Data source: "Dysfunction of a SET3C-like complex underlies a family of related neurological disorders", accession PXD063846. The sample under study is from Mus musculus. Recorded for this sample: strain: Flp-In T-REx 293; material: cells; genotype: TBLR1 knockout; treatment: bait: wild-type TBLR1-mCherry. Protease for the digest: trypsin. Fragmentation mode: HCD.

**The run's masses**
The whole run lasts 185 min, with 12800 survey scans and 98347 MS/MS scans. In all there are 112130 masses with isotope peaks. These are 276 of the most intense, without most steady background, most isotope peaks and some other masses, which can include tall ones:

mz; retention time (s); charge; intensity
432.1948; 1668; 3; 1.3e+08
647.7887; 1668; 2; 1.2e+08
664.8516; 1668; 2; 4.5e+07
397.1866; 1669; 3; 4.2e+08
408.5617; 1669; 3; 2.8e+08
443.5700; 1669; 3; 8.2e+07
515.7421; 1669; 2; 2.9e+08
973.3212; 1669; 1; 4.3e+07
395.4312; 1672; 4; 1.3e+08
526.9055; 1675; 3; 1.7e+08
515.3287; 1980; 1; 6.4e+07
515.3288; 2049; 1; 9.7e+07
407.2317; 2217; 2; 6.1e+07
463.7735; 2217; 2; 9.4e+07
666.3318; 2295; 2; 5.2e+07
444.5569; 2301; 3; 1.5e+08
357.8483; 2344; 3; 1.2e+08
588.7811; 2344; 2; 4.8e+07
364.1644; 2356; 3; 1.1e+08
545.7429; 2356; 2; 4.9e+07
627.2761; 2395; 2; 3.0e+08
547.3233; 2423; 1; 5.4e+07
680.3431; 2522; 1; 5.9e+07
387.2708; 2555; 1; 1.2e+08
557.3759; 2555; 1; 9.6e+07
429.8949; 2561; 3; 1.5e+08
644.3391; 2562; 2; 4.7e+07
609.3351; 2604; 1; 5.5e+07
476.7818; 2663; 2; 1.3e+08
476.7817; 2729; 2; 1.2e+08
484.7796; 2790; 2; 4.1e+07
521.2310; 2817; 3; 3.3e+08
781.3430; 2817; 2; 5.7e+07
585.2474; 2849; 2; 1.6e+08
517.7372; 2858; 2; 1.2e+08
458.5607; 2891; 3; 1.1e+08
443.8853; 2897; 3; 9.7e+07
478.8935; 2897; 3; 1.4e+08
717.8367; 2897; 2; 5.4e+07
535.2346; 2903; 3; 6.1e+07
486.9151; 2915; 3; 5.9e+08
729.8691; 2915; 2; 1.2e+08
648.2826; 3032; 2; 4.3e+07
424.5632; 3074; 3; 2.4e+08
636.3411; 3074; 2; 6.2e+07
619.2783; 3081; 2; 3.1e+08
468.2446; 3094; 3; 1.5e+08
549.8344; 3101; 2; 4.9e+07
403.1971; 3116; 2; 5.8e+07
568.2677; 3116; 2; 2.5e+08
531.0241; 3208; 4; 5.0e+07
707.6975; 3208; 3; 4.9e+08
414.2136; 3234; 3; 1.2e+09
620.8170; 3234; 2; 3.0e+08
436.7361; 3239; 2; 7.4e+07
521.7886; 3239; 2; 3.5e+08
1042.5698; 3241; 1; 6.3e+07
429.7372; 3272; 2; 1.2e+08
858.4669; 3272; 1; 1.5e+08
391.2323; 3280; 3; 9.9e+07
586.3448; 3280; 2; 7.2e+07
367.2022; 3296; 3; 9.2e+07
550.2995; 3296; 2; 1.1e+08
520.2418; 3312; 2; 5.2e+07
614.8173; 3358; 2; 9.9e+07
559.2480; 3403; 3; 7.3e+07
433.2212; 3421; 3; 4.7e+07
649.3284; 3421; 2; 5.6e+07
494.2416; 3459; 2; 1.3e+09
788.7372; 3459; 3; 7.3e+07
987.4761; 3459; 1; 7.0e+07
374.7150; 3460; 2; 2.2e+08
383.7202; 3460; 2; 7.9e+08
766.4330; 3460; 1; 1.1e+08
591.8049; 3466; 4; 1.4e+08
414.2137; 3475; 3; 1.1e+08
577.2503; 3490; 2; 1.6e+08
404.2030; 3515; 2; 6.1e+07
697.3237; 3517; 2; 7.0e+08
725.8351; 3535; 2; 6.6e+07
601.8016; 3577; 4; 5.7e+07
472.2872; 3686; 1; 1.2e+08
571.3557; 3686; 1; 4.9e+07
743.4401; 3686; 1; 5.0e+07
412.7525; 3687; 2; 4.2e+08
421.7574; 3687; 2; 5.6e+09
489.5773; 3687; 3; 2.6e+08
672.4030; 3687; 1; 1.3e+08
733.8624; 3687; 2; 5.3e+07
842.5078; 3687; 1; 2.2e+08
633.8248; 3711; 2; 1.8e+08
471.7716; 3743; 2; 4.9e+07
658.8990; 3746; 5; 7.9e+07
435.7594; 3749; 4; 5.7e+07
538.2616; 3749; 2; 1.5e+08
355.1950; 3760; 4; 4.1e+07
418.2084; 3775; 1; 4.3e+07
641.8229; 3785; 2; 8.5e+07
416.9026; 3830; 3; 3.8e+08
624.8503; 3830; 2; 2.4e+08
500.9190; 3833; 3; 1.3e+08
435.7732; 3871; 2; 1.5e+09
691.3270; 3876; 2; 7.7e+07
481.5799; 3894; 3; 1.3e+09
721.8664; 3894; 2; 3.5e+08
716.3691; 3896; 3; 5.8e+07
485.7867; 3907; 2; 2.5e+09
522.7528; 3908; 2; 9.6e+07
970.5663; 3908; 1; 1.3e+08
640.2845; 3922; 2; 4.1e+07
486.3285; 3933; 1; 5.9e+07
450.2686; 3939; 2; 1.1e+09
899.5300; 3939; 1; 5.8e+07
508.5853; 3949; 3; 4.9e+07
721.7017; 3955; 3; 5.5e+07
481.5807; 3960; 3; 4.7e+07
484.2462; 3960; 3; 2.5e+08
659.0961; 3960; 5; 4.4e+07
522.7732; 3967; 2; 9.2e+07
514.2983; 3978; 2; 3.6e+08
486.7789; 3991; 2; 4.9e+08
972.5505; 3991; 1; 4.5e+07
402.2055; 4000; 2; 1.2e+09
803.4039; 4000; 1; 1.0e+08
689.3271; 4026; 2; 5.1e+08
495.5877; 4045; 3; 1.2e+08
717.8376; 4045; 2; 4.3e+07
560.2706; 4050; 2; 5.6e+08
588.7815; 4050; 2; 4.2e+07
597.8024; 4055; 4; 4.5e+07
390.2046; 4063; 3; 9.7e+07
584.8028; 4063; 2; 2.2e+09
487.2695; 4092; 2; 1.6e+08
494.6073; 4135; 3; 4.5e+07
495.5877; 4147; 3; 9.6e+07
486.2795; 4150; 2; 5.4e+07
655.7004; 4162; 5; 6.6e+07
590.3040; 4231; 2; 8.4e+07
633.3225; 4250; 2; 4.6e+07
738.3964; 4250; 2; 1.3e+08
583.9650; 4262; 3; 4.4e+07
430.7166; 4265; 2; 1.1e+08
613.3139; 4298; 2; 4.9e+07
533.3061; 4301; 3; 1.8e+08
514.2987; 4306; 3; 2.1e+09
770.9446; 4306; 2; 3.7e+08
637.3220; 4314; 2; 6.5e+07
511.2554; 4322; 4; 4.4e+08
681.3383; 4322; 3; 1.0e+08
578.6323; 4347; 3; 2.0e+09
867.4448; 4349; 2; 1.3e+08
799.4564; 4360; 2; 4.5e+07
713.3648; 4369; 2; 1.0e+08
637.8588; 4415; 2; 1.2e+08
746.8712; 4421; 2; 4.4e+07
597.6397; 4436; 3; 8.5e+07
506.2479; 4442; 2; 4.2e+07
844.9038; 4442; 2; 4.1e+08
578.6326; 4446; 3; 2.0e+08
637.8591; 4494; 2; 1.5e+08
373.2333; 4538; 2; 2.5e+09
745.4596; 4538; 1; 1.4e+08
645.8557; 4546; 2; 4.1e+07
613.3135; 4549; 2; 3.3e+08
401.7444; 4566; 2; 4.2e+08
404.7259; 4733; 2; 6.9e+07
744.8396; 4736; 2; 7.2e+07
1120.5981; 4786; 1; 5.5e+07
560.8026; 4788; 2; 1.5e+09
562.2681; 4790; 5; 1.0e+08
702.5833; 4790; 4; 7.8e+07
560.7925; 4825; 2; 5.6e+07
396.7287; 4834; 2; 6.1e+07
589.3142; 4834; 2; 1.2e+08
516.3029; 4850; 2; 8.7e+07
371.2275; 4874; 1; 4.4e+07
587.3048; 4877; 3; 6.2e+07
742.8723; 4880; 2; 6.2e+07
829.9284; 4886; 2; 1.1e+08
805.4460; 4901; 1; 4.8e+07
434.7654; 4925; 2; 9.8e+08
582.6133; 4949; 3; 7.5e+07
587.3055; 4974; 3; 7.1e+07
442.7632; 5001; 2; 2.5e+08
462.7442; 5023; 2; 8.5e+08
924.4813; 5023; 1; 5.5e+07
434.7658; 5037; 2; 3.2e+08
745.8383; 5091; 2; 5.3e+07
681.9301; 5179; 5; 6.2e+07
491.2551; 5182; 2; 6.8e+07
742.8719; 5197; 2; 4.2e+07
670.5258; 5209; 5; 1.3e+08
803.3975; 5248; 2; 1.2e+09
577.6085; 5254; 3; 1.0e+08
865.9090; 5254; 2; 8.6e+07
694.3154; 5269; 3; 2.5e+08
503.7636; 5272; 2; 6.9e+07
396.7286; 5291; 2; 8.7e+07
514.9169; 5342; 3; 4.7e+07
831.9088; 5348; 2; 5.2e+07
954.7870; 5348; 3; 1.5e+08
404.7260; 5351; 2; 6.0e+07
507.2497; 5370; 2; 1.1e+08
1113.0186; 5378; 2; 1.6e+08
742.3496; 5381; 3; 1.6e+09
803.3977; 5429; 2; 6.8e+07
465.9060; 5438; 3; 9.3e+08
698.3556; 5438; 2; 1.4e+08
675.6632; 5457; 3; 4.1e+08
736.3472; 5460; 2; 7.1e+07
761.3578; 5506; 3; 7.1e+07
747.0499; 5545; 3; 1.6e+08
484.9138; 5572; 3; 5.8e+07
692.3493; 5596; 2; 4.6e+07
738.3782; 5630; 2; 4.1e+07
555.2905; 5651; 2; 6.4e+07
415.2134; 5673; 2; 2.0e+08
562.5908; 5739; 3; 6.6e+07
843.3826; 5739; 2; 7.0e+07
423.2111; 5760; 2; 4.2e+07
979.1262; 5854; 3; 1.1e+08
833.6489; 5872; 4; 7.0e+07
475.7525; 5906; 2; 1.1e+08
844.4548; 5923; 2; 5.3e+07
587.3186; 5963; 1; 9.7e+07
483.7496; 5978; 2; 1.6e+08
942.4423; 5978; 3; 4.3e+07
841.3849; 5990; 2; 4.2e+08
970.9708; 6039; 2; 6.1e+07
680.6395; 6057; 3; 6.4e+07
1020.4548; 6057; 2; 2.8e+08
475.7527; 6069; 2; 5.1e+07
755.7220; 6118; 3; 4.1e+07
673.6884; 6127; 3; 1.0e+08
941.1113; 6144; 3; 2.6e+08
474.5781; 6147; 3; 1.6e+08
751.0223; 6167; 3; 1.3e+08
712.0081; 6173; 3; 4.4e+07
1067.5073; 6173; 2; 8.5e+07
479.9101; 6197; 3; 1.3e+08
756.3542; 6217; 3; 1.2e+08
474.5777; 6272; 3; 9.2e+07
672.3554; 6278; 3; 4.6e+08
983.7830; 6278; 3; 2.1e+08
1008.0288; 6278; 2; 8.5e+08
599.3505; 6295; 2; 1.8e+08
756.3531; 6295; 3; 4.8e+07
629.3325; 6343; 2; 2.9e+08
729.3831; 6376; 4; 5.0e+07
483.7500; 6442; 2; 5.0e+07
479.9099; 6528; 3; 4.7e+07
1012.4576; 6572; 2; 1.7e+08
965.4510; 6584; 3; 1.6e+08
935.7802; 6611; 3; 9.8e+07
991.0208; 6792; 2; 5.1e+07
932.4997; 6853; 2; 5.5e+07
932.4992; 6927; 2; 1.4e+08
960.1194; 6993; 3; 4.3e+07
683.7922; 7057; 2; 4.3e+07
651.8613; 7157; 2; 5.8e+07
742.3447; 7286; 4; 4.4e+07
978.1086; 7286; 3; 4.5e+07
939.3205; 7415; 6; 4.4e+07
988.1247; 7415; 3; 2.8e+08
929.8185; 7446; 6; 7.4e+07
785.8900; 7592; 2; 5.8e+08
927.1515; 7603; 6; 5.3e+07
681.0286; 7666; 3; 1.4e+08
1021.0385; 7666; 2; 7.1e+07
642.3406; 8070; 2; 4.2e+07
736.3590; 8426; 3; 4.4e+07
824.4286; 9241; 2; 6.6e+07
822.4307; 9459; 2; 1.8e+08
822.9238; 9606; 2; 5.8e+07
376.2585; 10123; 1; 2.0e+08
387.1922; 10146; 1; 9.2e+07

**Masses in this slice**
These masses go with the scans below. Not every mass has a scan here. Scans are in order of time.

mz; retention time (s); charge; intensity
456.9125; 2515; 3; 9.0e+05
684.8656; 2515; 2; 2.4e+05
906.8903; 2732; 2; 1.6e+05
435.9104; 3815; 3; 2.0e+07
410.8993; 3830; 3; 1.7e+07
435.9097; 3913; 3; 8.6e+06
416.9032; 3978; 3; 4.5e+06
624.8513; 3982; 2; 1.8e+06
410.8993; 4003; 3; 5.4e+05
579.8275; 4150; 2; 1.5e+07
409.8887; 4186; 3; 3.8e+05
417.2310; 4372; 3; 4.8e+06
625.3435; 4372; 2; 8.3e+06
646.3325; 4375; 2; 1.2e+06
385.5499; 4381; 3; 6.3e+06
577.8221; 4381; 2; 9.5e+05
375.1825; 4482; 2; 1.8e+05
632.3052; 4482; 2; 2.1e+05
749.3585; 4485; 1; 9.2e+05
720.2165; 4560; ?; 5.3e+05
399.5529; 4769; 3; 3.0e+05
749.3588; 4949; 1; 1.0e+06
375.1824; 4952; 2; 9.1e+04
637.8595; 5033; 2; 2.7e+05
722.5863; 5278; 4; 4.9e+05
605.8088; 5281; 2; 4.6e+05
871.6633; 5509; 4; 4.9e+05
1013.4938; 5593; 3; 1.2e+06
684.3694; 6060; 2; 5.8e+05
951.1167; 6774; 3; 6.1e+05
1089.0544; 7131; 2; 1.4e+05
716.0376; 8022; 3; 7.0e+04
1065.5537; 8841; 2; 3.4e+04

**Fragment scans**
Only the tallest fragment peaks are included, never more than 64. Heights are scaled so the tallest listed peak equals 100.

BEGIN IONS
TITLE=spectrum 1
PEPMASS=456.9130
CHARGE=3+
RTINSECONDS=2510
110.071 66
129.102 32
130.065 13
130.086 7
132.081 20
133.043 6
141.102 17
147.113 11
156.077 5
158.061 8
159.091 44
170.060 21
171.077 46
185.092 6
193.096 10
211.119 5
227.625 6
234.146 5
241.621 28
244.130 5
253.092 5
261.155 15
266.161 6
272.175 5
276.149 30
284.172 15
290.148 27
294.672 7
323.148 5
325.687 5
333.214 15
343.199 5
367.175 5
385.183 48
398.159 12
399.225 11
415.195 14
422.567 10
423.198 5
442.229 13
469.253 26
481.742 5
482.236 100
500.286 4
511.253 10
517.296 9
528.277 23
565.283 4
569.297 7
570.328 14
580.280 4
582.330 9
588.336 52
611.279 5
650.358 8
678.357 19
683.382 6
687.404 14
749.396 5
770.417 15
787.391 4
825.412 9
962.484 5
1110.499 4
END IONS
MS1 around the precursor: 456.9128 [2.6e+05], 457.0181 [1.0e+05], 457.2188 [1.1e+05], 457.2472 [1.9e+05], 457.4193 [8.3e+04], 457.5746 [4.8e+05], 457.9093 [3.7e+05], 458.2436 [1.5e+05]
Best candidate: KDGNLASTLGQHK (very strong)
Matched peaks: H immonium at 110.07, y1-H2O at 129.10, y1-NH3 at 130.09, y1 at 147.11, b2 at 244.13, y2-H2O at 266.16, y2 at 284.17, internal-GQH at 323.15, b4 at 415.20, b9-NH3(2+) at 442.23, y4 at 469.25, a5 at 500.29, b5-NH3 at 511.25, b5 at 528.28, y5 at 582.33, y6 at 683.38, y7 at 770.42, b8 at 787.39

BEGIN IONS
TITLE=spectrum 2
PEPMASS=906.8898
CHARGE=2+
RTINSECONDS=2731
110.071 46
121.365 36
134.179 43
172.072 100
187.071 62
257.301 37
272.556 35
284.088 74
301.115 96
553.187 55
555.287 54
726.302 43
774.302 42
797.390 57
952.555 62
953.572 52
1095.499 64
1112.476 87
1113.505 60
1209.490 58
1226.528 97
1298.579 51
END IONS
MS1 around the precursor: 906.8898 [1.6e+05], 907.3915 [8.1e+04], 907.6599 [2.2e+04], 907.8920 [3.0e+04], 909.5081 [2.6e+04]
Best candidate: NGENTANGEENGAHTIAN (strong)
Matched peaks: H immonium at 110.07, b2 at 172.07, y2-NH3 at 187.07, b3-NH3 at 284.09, b3 at 301.12, y5 at 555.29, y8 at 797.39, y11 at 1112.48, y12-NH3 at 1209.49, y12 at 1226.53

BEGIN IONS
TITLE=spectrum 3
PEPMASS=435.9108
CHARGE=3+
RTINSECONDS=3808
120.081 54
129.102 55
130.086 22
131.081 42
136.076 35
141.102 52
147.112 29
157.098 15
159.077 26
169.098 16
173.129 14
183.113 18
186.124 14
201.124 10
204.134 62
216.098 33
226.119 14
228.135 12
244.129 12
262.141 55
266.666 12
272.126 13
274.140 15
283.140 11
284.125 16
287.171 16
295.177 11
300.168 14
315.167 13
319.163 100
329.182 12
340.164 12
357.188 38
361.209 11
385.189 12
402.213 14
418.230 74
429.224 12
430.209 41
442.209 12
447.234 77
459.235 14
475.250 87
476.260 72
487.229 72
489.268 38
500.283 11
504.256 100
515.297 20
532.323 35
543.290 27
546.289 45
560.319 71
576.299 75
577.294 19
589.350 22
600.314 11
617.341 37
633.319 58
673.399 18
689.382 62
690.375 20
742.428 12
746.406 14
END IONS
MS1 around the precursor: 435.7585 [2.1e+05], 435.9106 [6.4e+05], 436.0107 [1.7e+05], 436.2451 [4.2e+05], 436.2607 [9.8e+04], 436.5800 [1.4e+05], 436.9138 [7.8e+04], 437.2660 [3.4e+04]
Best candidate: (+57.02)-KGNFILSAGVDK (moderate)
Matched peaks: F immonium at 120.08, y1-H2O at 129.10, y1-NH3 at 130.09, y1 at 147.11, b1 at 186.12, internal-SAG at 216.10, b2-NH3 at 226.12, internal-AGV at 228.14, y2-H2O at 244.13, y2 at 262.14, internal-GVD at 272.13, b5-H2O(2+) at 300.17, internal-SAGV at 315.17, internal-LSAG at 329.18, b3-NH3 at 340.16, b3 at 357.19, y3 at 361.21, y4 at 418.23, a4 at 476.26, b4-NH3 at 487.23, y5 at 489.27, b4 at 504.26, y6 at 576.30, b5-NH3 at 600.31, b5 at 617.34, y7 at 689.38

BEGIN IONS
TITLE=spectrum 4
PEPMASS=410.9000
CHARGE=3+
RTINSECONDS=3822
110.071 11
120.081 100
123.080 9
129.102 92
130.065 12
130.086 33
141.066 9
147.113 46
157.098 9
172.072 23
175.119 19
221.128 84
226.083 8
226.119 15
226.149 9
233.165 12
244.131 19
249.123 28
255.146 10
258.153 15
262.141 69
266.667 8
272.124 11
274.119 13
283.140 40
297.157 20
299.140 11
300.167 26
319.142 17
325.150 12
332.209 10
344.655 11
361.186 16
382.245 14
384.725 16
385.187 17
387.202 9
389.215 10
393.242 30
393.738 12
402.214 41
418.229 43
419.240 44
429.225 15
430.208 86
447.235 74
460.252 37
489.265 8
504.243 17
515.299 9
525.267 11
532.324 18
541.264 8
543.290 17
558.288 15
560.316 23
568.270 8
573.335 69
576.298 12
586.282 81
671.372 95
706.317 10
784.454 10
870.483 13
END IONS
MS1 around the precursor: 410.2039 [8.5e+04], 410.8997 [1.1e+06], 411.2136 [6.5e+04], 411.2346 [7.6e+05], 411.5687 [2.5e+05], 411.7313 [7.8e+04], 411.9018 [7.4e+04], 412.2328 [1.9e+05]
Best candidate: KGNFILS(-18.01)AGVDK (strong)
Matched peaks: F immonium at 120.08, y1-H2O at 129.10, y1-NH3 at 130.09, internal-S(-18.01)A at 141.07, y1 at 147.11, internal-GV at 157.10, internal-GN at 172.07, y2-H2O at 244.13, y2 at 262.14, internal-GVD at 272.12, b3-NH3 at 283.14, internal-S(-18.01)AGV at 297.16, b3 at 300.17, internal-GNF at 319.14, y4 at 418.23, a4 at 419.24, b4-H2O at 429.23, b4-NH3 at 430.21, b4 at 447.24, y5 at 489.27, a5 at 532.32, y6-NH3 at 541.26, b5-NH3 at 543.29, y6 at 558.29, b5 at 560.32, y7 at 671.37, y8 at 784.45, b9 at 870.48

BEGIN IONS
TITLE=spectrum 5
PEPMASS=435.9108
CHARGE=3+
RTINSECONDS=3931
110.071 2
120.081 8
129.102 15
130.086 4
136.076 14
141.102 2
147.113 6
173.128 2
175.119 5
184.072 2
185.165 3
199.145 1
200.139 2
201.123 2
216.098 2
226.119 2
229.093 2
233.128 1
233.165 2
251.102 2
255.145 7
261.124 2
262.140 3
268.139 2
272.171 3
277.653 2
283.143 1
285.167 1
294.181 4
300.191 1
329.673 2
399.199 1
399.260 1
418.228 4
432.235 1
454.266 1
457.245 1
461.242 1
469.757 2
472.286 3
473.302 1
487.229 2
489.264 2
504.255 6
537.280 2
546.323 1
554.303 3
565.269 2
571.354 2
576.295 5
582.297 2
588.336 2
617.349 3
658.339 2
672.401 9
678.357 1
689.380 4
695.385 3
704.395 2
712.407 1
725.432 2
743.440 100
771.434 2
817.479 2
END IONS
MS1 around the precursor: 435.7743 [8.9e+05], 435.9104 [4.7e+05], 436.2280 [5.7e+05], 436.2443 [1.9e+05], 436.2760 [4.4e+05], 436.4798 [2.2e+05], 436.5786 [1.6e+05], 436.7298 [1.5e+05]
Best candidate: (+57.02)-KGNFILSAGVDK (weak) or K(+57.02)GNFILSAGVDK (very weak)
Too few site-determining ions to place the modification firmly.
Matched peaks (first sequence): F immonium at 120.08, y1-H2O at 129.10, y1-NH3 at 130.09, y1 at 147.11, b2-NH3 at 226.12, y2 at 262.14, y4 at 418.23, b4-NH3 at 487.23, y5 at 489.26, b4 at 504.26, y6 at 576.30, b5 at 617.35, y7 at 689.38, b6-H2O at 712.41

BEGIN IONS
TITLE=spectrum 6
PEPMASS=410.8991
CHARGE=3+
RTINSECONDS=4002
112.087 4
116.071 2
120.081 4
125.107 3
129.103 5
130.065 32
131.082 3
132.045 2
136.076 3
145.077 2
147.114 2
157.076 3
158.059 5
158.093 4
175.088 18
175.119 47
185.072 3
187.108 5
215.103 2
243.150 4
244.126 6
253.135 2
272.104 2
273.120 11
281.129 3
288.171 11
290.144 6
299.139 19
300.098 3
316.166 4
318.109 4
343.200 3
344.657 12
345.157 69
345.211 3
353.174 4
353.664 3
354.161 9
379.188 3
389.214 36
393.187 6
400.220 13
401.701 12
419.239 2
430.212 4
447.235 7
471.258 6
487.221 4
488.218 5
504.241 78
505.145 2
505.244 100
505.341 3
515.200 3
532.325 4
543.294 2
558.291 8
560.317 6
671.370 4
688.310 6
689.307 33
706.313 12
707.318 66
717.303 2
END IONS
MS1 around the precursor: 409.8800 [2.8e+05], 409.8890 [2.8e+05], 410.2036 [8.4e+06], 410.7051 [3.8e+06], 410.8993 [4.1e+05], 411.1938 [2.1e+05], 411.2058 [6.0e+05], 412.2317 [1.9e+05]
Best candidate: KGNFILSAGVD(-18.01)K (very weak)
Matched peaks: F immonium at 120.08, y1-H2O at 129.10, y1 at 147.11, y2 at 244.13, y3 at 343.20, y4 at 400.22, a4 at 419.24, b4-NH3 at 430.21, b4 at 447.24, y5 at 471.26, a5 at 532.33, b5-NH3 at 543.29, y6 at 558.29, b5 at 560.32, y7 at 671.37

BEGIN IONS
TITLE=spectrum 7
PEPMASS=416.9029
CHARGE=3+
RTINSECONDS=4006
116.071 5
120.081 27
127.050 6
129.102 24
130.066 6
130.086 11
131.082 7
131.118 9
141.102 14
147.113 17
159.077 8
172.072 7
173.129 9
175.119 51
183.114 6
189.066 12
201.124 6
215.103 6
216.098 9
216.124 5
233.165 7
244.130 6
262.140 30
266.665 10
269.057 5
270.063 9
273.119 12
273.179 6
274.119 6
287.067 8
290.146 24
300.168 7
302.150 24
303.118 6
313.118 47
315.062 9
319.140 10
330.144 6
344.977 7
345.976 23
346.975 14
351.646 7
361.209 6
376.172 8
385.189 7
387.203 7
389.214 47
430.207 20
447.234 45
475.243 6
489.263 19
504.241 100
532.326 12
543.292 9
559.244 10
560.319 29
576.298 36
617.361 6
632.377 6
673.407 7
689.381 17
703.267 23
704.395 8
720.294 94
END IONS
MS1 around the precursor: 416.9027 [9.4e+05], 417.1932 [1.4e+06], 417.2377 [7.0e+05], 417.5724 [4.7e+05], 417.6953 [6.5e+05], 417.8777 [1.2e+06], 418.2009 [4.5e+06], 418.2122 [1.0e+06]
Against scan 4, this peptide measures about 18.01 Da heavier. The peaks in common include scan 4's b3, b4, b5, y1, y2 and y5. Moved by the same mass: that scan's y6 to 576.30, y7 to 689.38.
Best candidate: KGNFILSAGVDK (very strong)
Matched peaks: F immonium at 120.08, y1-H2O at 129.10, y1-NH3 at 130.09, y1 at 147.11, internal-SAG at 216.10, y2-H2O at 244.13, y2 at 262.14, b3 at 300.17, internal-GNF at 319.14, y3 at 361.21, b4-NH3 at 430.21, b4 at 447.23, y5 at 489.26, a5 at 532.33, b5-NH3 at 543.29, b5 at 560.32, y6 at 576.30, b6 at 673.41, y7 at 689.38

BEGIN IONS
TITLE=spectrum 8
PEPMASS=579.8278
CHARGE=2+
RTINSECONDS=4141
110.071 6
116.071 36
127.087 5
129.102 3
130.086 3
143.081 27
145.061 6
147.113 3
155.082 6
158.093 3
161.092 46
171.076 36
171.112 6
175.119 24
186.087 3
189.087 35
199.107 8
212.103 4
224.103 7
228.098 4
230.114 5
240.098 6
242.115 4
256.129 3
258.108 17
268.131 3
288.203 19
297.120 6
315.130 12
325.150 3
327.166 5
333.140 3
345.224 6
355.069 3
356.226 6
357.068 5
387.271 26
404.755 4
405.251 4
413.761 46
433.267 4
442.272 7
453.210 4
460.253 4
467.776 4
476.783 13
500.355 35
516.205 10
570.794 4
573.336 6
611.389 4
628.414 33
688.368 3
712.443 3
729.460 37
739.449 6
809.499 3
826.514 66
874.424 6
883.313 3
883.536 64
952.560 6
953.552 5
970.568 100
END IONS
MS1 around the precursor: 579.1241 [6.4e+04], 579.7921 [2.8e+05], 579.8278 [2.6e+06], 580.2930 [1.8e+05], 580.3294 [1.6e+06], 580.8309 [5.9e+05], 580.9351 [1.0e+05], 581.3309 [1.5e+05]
Best candidate: STSGPTQLVLR (very strong)
Matched peaks: internal-GP-CO at 127.09, internal-SG at 145.06, internal-GP at 155.08, y1-NH3 at 158.09, a2 at 161.09, b2-H2O at 171.08, internal-PT-CO at 171.11, y1 at 175.12, b2 at 189.09, internal-PT at 199.11, internal-TQ-H2O at 212.10, internal-SGP-H2O at 224.10, internal-TQ at 230.11, internal-SGP at 242.12, internal-GPT at 256.13, b3-H2O at 258.11, y2 at 288.20, b4-H2O at 315.13, internal-PTQ at 327.17, b4 at 333.14, y6-H2O(2+) at 356.23, y3 at 387.27, y7-H2O(2+) at 404.76, y7-NH3(2+) at 405.25, y7(2+) at 413.76, y8-H2O(2+) at 433.27, y8(2+) at 442.27, y9-H2O(2+) at 476.78, y4 at 500.36, y5-NH3 at 611.39, y5 at 628.41, y6 at 729.46, y7 at 826.51, y8 at 883.54, y9-H2O at 952.56, y9 at 970.57

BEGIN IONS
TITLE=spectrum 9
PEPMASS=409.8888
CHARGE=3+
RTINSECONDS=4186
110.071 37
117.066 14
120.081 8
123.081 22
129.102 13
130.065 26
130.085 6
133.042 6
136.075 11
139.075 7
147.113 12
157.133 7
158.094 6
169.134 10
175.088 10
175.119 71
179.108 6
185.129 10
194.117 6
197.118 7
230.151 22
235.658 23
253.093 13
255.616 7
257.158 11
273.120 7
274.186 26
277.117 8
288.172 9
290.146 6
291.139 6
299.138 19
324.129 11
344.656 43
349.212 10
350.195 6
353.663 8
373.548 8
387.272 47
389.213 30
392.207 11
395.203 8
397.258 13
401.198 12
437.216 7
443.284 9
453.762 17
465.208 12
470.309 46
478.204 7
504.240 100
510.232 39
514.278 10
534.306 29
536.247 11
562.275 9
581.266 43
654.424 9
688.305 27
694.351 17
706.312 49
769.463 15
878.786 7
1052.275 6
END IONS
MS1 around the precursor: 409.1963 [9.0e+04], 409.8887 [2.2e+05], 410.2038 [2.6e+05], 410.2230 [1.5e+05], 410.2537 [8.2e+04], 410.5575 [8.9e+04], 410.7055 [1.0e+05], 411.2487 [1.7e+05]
Best candidate: SLH(+57.02)DAIM(+15.99)IVR (very weak) or (+57.02)-SLHDAIM(+15.99)IVR (very weak)
Too few site-determining ions to place the modification firmly.
Matched peaks (first sequence): H immonium at 110.07, y1-NH3 at 158.09, y1 at 175.12, b4(2+) at 255.62, y2-NH3 at 257.16, y2 at 274.19, b5(2+) at 291.14, y3 at 387.27, b3 at 395.20, y4-CH4SO at 470.31, b4 at 510.23, y8(2+) at 514.28, y4 at 534.31, b5 at 581.27, y6-CH4SO at 654.42, b6 at 694.35

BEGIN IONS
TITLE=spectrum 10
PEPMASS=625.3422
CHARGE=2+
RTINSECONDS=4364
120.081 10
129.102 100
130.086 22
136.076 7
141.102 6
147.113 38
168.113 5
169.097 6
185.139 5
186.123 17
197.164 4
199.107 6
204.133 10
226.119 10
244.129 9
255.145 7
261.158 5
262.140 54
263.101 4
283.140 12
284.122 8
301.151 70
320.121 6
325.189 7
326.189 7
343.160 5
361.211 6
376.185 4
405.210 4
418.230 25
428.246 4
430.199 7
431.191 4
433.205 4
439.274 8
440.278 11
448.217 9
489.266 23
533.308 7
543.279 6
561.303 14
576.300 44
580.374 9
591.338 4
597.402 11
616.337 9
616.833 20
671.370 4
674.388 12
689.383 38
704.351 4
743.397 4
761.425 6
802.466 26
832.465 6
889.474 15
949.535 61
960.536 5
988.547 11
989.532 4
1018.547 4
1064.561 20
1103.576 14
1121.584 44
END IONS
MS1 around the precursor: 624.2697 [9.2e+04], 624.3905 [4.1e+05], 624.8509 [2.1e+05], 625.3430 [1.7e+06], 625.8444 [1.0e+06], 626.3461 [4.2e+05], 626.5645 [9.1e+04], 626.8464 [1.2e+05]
Compared with scan 7, this peptide measures about 0.98 Da heavier. Shared peaks include that scan's y1, y2, y3, y5, y6 and y7. Shifted by that mass: scan 7's b3 to 301.15, b4 to 448.22, b5 to 561.30, b6 to 674.39.
Best candidate: KGN(+0.98)FILSAGVDK (very strong)
Matched peaks: F immonium at 120.08, y1-H2O at 129.10, y1-NH3 at 130.09, y1 at 147.11, b2-H2O at 168.11, b2-NH3 at 169.10, b2 at 186.12, y2-H2O at 244.13, internal-FI at 261.16, y2 at 262.14, internal-N(+0.98)F at 263.10, b3-H2O at 283.14, b3-NH3 at 284.12, b3 at 301.15, internal-AGVD at 343.16, y3 at 361.21, internal-N(+0.98)FI at 376.19, y4 at 418.23, b4-NH3 at 431.19, internal-GN(+0.98)FI at 433.21, b4 at 448.22, y5 at 489.27, a5 at 533.31, b11-H2O(2+) at 543.28, b5 at 561.30, y6 at 576.30, p-H2O(2+) at 616.34, p-NH3(2+) at 616.83, y7-H2O at 671.37, b6 at 674.39, y7 at 689.38, b7 at 761.43, y8 at 802.47, b9 at 889.47, y9 at 949.54, b10 at 988.55, y10 at 1064.56, b11 at 1103.58, y11 at 1121.58

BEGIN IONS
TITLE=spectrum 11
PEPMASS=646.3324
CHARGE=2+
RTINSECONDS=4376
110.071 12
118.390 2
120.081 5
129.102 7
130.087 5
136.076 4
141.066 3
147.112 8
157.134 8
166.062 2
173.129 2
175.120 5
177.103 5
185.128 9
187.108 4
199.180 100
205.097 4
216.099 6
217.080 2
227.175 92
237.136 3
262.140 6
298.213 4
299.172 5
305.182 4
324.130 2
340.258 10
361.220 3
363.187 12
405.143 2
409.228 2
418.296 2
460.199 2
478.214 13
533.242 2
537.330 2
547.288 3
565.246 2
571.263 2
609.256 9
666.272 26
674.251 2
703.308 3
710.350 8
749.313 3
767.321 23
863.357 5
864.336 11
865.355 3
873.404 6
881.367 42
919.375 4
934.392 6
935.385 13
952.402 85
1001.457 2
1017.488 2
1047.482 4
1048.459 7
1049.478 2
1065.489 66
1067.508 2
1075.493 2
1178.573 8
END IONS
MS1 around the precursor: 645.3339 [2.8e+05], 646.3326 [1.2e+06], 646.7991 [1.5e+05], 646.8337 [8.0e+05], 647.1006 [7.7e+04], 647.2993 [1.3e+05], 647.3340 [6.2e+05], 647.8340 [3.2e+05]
Best candidate: ILIANTGMDTDK (very strong)
Matched peaks: y1-H2O at 129.10, y1-NH3 at 130.09, y1 at 147.11, internal-IA-CO at 157.13, internal-IA at 185.13, a2 at 199.18, internal-NT at 216.10, internal-DT at 217.08, b2 at 227.18, y2 at 262.14, internal-LIA at 298.21, internal-IAN at 299.17, b3 at 340.26, y3 at 363.19, internal-TGMD at 405.14, y4-H2O at 460.20, y4 at 478.21, y10(2+) at 533.24, y5 at 609.26, y6 at 666.27, y7-H2O at 749.31, y7 at 767.32, y8-H2O at 863.36, y8-NH3 at 864.34, y8 at 881.37, y9-H2O at 934.39, y9-NH3 at 935.39, y9 at 952.40, y10-H2O at 1047.48, y10-NH3 at 1048.46, y10 at 1065.49, y11 at 1178.57

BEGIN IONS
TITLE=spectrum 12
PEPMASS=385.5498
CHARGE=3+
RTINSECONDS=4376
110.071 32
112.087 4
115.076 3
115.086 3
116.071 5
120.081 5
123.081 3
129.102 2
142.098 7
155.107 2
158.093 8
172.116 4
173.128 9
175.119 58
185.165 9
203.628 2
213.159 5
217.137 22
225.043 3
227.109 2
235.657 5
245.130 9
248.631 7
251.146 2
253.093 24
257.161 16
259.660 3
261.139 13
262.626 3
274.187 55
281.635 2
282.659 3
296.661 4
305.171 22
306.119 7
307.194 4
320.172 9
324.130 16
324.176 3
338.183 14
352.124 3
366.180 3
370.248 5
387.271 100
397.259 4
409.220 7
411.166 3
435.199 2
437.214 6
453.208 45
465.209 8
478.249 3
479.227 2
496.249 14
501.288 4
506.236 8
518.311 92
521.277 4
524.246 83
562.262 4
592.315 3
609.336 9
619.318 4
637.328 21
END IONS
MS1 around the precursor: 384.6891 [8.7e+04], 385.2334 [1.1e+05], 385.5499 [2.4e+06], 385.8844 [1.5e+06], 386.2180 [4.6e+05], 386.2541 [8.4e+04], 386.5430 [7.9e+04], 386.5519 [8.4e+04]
Best candidate: SLHDAIMIVR (very strong)
Matched peaks: H immonium at 110.07, R-NH3 immonium at 112.09, y1-NH3 at 158.09, a2 at 173.13, y1 at 175.12, internal-IV-CO at 185.17, internal-IV at 213.16, internal-IM-CO at 217.14, b4(2+) at 227.11, internal-IM at 245.13, y4-NH3(2+) at 251.15, internal-HD at 253.09, y2-NH3 at 257.16, y4(2+) at 259.66, b5(2+) at 262.63, y2 at 274.19, b3-H2O at 320.17, internal-HDA at 324.13, b3 at 338.18, internal-LHD at 366.18, y3-NH3 at 370.25, y3 at 387.27, b4-H2O at 435.20, internal-LHDA at 437.21, b4 at 453.21, a5 at 496.25, y4-NH3 at 501.29, b5-H2O at 506.24, y4 at 518.31, b5 at 524.25, a6 at 609.34, b6-H2O at 619.32, b6 at 637.33

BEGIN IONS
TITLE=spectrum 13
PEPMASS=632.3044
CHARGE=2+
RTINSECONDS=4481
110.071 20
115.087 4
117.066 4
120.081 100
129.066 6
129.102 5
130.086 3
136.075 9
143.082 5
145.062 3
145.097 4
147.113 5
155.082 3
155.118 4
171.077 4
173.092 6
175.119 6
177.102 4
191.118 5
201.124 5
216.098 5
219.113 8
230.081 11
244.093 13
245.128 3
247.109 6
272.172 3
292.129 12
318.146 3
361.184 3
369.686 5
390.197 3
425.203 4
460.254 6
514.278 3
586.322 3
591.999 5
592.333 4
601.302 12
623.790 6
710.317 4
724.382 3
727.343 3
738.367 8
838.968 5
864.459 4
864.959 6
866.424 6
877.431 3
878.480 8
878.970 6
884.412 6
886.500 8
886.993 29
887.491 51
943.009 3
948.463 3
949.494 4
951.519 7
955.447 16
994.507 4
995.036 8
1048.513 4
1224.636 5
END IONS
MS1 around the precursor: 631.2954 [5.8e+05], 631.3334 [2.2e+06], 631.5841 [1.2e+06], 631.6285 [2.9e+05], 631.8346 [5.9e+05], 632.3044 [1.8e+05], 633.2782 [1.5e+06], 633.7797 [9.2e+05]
Best candidate: no peptide assigned

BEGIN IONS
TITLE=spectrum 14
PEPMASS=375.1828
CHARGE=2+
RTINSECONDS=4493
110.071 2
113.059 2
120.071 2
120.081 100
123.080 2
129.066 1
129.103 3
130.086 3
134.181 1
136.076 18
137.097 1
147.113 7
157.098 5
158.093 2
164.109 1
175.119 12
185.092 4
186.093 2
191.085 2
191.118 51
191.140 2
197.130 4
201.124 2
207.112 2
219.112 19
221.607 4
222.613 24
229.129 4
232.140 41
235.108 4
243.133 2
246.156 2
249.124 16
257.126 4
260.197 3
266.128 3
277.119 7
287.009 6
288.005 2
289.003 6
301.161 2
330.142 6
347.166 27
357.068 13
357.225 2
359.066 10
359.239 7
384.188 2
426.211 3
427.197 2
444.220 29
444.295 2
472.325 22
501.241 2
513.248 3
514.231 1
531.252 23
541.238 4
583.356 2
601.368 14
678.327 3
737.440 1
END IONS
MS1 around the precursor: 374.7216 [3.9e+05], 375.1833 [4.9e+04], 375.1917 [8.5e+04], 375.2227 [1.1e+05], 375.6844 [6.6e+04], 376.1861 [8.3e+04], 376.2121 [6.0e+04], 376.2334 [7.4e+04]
Best candidate: AFSPDGR (very strong)
Matched peaks: F immonium at 120.08, internal-SP-CO at 157.10, y1-NH3 at 158.09, y1 at 175.12, internal-SP at 185.09, a2 at 191.12, internal-FS-CO at 207.11, b2 at 219.11, y4(2+) at 222.61, y2 at 232.14, internal-FS at 235.11, y5-H2O(2+) at 257.13, y5(2+) at 266.13, y3-NH3 at 330.14, y3 at 347.17, y4-H2O at 426.21, y4-NH3 at 427.20, y4 at 444.22, y5-NH3 at 514.23, y5 at 531.25

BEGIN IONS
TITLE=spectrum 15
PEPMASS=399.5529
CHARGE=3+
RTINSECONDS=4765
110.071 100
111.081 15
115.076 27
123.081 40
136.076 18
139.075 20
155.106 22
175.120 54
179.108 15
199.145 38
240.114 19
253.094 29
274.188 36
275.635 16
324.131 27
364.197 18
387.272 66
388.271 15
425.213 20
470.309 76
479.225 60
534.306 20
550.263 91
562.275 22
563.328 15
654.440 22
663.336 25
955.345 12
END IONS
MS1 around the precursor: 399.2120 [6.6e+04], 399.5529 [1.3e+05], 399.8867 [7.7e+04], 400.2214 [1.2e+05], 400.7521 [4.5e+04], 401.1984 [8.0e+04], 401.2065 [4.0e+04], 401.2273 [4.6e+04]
Compared with scan 12, this peptide measures about 42.01 Da heavier. Shared peaks include that scan's y1, y2 and y3.
Best candidate: (+26.02)-SLHDAIM(+15.99)IVR (strong)
Matched peaks: H immonium at 110.07, y1 at 175.12, a2 at 199.15, b4(2+) at 240.11, internal-HD at 253.09, y2 at 274.19, b5(2+) at 275.64, internal-HDA at 324.13, b3 at 364.20, y3 at 387.27, y4-CH4SO at 470.31, b4 at 479.23, y4 at 534.31, b5 at 550.26

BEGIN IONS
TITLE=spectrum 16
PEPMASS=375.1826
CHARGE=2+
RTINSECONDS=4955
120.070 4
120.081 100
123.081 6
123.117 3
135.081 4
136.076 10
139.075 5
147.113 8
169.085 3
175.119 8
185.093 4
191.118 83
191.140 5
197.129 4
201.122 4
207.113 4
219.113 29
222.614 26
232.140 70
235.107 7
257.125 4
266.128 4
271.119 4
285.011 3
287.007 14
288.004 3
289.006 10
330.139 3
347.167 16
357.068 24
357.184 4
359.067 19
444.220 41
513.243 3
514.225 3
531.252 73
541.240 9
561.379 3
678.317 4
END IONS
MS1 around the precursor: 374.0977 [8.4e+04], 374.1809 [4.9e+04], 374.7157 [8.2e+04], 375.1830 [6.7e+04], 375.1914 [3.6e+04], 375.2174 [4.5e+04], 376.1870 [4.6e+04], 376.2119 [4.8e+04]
Same precursor as scan 14, but 8 min later. The peaks in common include that scan's b2, y1, y2, y3, y4, y4(2+), y5 and y5(2+).
Best candidate: AFSPDGR (very strong)
Matched peaks: F immonium at 120.08, y1 at 175.12, internal-SP at 185.09, a2 at 191.12, internal-FS-CO at 207.11, b2 at 219.11, y4(2+) at 222.61, y2 at 232.14, internal-FS at 235.11, y5-H2O(2+) at 257.13, y5(2+) at 266.13, y3-NH3 at 330.14, y3 at 347.17, y4 at 444.22, y5-H2O at 513.24, y5-NH3 at 514.23, y5 at 531.25, y6 at 678.32

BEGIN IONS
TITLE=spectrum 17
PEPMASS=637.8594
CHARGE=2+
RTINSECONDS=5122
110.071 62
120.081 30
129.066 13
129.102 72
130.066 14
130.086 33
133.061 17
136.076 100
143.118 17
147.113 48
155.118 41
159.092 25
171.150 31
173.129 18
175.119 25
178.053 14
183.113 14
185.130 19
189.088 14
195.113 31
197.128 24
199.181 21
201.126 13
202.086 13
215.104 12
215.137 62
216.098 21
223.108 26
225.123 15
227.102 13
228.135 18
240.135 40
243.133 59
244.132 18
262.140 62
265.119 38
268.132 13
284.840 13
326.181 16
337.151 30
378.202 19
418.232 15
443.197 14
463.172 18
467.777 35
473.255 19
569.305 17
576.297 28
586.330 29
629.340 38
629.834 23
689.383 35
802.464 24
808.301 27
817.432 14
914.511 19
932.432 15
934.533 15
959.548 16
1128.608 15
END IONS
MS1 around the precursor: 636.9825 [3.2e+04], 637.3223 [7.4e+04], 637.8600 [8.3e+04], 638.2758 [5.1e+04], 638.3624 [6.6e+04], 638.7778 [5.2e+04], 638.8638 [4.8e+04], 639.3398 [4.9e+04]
Compared with scan 7, this peptide measures about 26.02 Da heavier. Shared peaks include scan 7's y1, y2, y6 and y7. Moved by the same mass: that scan's b3 to 326.18, b4 to 473.26, b5 to 586.33.
Best candidate: (+26.02)-KGNFILSAGVDK (moderate)
Matched peaks: F immonium at 120.08, y1-H2O at 129.10, y1-NH3 at 130.09, y1 at 147.11, b1 at 155.12, b2-NH3 at 195.11, internal-SAG at 216.10, internal-AGV at 228.14, y2-H2O at 244.13, y2 at 262.14, b3 at 326.18, y4 at 418.23, b4 at 473.26, b5-NH3 at 569.31, y6 at 576.30, b5 at 586.33, p-NH3(2+) at 629.34, y7 at 689.38, y8 at 802.46, b9 at 914.51, b11 at 1128.61

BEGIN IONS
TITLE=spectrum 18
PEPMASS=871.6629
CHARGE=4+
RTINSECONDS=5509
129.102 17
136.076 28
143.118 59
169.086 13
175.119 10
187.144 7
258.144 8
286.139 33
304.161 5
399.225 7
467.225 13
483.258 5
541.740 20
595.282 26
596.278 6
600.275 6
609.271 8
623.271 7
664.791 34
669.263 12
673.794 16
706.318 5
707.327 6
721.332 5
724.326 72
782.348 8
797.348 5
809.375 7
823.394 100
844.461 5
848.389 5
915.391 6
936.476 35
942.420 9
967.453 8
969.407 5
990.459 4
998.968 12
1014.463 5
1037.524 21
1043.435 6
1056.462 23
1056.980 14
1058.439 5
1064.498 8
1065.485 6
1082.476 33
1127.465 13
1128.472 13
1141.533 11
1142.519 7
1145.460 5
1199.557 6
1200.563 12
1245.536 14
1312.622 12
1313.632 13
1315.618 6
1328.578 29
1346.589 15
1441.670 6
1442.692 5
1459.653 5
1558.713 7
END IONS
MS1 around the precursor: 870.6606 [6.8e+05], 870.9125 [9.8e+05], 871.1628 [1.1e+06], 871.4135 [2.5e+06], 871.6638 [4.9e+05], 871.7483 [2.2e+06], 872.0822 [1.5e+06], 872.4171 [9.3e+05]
Best candidate: TFQGHTNEVNAIKWDPSGM(+15.99)LLASC(+57.02)SDDMTLK picked at isotope +1 (moderate) or TFQGHTNEVNAIKW(+15.99)DPSGMLLASC(+57.02)SDDMTLK picked at isotope +1 (very weak)
Too few site-determining ions to place the modification firmly.
Matched peaks (first sequence): y1-H2O at 129.10, b5(2+) at 286.14, y5(2+) at 304.16, b11(2+) at 600.28, y19(3+) at 724.33, y7 at 809.38, b8 at 915.39, y8 at 969.41, b9 at 1014.46, b19-NH3(2+) at 1056.98, b19(2+) at 1065.49, y10 at 1127.47, y10 iso1 at 1128.47, y20(2+) at 1142.52, b11 at 1199.56, b11 iso1 at 1200.56, b12 at 1312.62, b12 iso1 at 1313.63

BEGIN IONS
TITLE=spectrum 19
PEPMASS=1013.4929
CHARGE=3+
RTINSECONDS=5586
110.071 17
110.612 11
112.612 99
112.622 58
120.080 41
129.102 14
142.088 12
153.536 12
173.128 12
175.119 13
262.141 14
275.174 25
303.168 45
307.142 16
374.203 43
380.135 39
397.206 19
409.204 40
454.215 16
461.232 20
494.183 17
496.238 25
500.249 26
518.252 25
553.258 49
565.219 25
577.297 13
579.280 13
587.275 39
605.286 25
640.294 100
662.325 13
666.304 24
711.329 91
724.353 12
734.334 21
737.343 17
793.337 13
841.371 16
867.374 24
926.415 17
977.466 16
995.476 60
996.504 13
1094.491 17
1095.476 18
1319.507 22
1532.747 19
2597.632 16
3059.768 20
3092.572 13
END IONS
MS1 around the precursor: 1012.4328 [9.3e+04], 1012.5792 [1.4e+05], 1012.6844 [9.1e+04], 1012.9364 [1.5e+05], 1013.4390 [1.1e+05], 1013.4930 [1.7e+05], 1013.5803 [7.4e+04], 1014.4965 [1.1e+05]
Best candidate: (+26.02)-YLASGSFDKC(+57.02)VHIWNTQSGSLVHSYR (weak)
Matched peaks: H immonium at 110.07, F immonium at 120.08, y1 at 175.12, a2 at 275.17, b2 at 303.17, b3 at 374.20, b4 at 461.23, b5-H2O at 500.25, b5 at 518.25, b6-H2O at 587.28, b6 at 605.29, y12-NH3(2+) at 666.30, b7-H2O at 734.33, b8 at 867.37, b9-H2O at 977.47, b9 at 995.48

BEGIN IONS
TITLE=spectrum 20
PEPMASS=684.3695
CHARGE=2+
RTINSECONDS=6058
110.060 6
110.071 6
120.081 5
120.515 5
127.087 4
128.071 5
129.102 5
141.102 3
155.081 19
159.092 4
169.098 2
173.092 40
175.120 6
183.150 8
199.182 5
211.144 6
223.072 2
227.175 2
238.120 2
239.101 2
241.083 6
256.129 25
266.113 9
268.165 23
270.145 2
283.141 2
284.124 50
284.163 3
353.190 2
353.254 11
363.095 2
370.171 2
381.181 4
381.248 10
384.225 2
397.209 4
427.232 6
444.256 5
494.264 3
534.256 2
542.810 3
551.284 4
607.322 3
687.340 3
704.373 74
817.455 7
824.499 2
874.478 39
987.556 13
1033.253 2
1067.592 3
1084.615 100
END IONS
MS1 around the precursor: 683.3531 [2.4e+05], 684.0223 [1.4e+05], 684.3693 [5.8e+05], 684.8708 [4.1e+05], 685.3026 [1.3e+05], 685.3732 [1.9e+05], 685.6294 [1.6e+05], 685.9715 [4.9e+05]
Best candidate: (+26.02)-EQPLGLPYPATR (strong)
Matched peaks: a1 at 128.07, internal-PA-CO at 141.10, internal-AT-H2O at 155.08, internal-PA at 169.10, internal-AT at 173.09, y1 at 175.12, internal-PL-CO at 183.15, internal-PL at 211.14, a2 at 256.13, b2-H2O at 266.11, internal-PLG at 268.17, internal-PAT at 270.15, b2 at 284.12, b3 at 381.18, internal-PLGL at 381.25, y4-NH3 at 427.23, y4 at 444.26, b4 at 494.26, b5-NH3 at 534.26, y10(2+) at 542.81, b5 at 551.28, y5 at 607.32, y6-NH3 at 687.34, y6 at 704.37, y7 at 817.46, y8 at 874.48, y9 at 987.56, y10-NH3 at 1067.59, y10 at 1084.62

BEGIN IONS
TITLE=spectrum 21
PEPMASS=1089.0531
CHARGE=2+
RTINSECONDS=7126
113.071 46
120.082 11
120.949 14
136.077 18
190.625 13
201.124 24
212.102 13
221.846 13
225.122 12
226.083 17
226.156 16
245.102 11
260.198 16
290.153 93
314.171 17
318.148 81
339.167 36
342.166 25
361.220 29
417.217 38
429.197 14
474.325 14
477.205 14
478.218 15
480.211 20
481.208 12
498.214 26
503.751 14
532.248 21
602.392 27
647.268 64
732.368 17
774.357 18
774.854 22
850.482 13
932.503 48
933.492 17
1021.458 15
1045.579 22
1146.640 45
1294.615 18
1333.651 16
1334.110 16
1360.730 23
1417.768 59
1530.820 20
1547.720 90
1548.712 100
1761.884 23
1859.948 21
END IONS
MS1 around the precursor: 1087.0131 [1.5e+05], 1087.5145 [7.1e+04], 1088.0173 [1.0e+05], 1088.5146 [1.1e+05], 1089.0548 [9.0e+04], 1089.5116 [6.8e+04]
Best candidate: (+57.02)-M(+15.99)LVDDIGDVTITNDGATILK (moderate)
Matched peaks: internal-VT at 201.12, y2 at 260.20, a2 at 290.15, b2 at 318.15, b3 at 417.22, y4 at 474.33, b4 at 532.25, y6 at 602.39, b5 at 647.27, y9 at 932.50, y10 at 1045.58, y11 at 1146.64, y13 at 1360.73, y14 at 1417.77, y15 at 1530.82, y18 at 1859.95

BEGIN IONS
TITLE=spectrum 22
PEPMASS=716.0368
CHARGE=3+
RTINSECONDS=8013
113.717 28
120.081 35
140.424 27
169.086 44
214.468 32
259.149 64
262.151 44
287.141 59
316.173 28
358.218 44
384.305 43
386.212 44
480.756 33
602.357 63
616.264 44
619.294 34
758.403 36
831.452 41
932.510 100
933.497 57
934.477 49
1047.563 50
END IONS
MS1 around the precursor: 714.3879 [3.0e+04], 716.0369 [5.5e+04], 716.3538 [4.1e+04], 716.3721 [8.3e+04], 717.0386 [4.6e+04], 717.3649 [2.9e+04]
Best candidate: (+42.01)-MLVDDIGDVTITNDGATILK (weak)
Matched peaks: a2 at 259.15, b2 at 287.14, a3 at 358.22, b3 at 386.21, b5 at 616.26, y8 at 831.45, y9 at 932.51

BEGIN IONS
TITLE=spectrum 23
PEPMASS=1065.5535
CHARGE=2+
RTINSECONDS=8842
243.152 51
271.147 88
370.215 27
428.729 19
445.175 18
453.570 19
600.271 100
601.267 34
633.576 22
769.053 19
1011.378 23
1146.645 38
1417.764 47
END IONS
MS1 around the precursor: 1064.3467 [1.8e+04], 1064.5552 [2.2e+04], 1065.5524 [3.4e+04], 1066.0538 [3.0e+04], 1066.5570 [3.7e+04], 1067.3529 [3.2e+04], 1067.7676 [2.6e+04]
Best candidate: (+26.02)-MLVDDIGDVTITNDGATILK (weak)
Matched peaks: a2 at 243.15, b2 at 271.15, b3 at 370.22, b5 at 600.27, y11 at 1146.65, y14 at 1417.76

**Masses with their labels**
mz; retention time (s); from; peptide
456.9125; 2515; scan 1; KDGNLASTLGQHK
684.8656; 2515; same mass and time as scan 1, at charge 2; KDGNLASTLGQHK
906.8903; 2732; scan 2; NGENTANGEENGAHTIAN
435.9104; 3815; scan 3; (+57.02)-KGNFILSAGVDK (uncertain)
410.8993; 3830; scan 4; KGNFILS(-18.01)AGVDK
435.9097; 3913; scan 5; (+57.02)-KGNFILSAGVDK (only a guess)
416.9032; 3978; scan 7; KGNFILSAGVDK
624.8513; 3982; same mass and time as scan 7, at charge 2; KGNFILSAGVDK
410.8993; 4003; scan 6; KGNFILSAGVD(-18.01)K (only a guess)
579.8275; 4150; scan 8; STSGPTQLVLR
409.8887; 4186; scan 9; SLH(+57.02)DAIM(+15.99)IVR (only a guess)
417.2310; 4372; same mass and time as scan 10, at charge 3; KGN(+0.98)FILSAGVDK
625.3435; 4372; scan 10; KGN(+0.98)FILSAGVDK
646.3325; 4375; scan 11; ILIANTGMDTDK
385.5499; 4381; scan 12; SLHDAIMIVR
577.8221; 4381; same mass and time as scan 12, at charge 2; SLHDAIMIVR
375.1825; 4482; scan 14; AFSPDGR
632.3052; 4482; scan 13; not assigned
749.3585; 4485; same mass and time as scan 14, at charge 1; AFSPDGR
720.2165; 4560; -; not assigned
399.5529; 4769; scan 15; (+26.02)-SLHDAIM(+15.99)IVR
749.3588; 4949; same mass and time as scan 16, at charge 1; AFSPDGR
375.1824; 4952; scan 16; AFSPDGR
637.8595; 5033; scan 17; (+26.02)-KGNFILSAGVDK (uncertain)
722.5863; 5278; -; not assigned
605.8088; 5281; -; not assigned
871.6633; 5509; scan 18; TFQGHTNEVNAIKWDPSGM(+15.99)LLASC(+57.02)SDDMTLK picked at isotope +1 (site uncertain)
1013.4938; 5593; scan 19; (+26.02)-YLASGSFDKC(+57.02)VHIWNTQSGSLVHSYR (only a guess)
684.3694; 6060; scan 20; (+26.02)-EQPLGLPYPATR
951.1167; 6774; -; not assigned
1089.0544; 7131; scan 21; (+57.02)-M(+15.99)LVDDIGDVTITNDGATILK (uncertain)
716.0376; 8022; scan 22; (+42.01)-MLVDDIGDVTITNDGATILK (only a guess)
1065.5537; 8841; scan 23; (+26.02)-MLVDDIGDVTITNDGATILK (only a guess)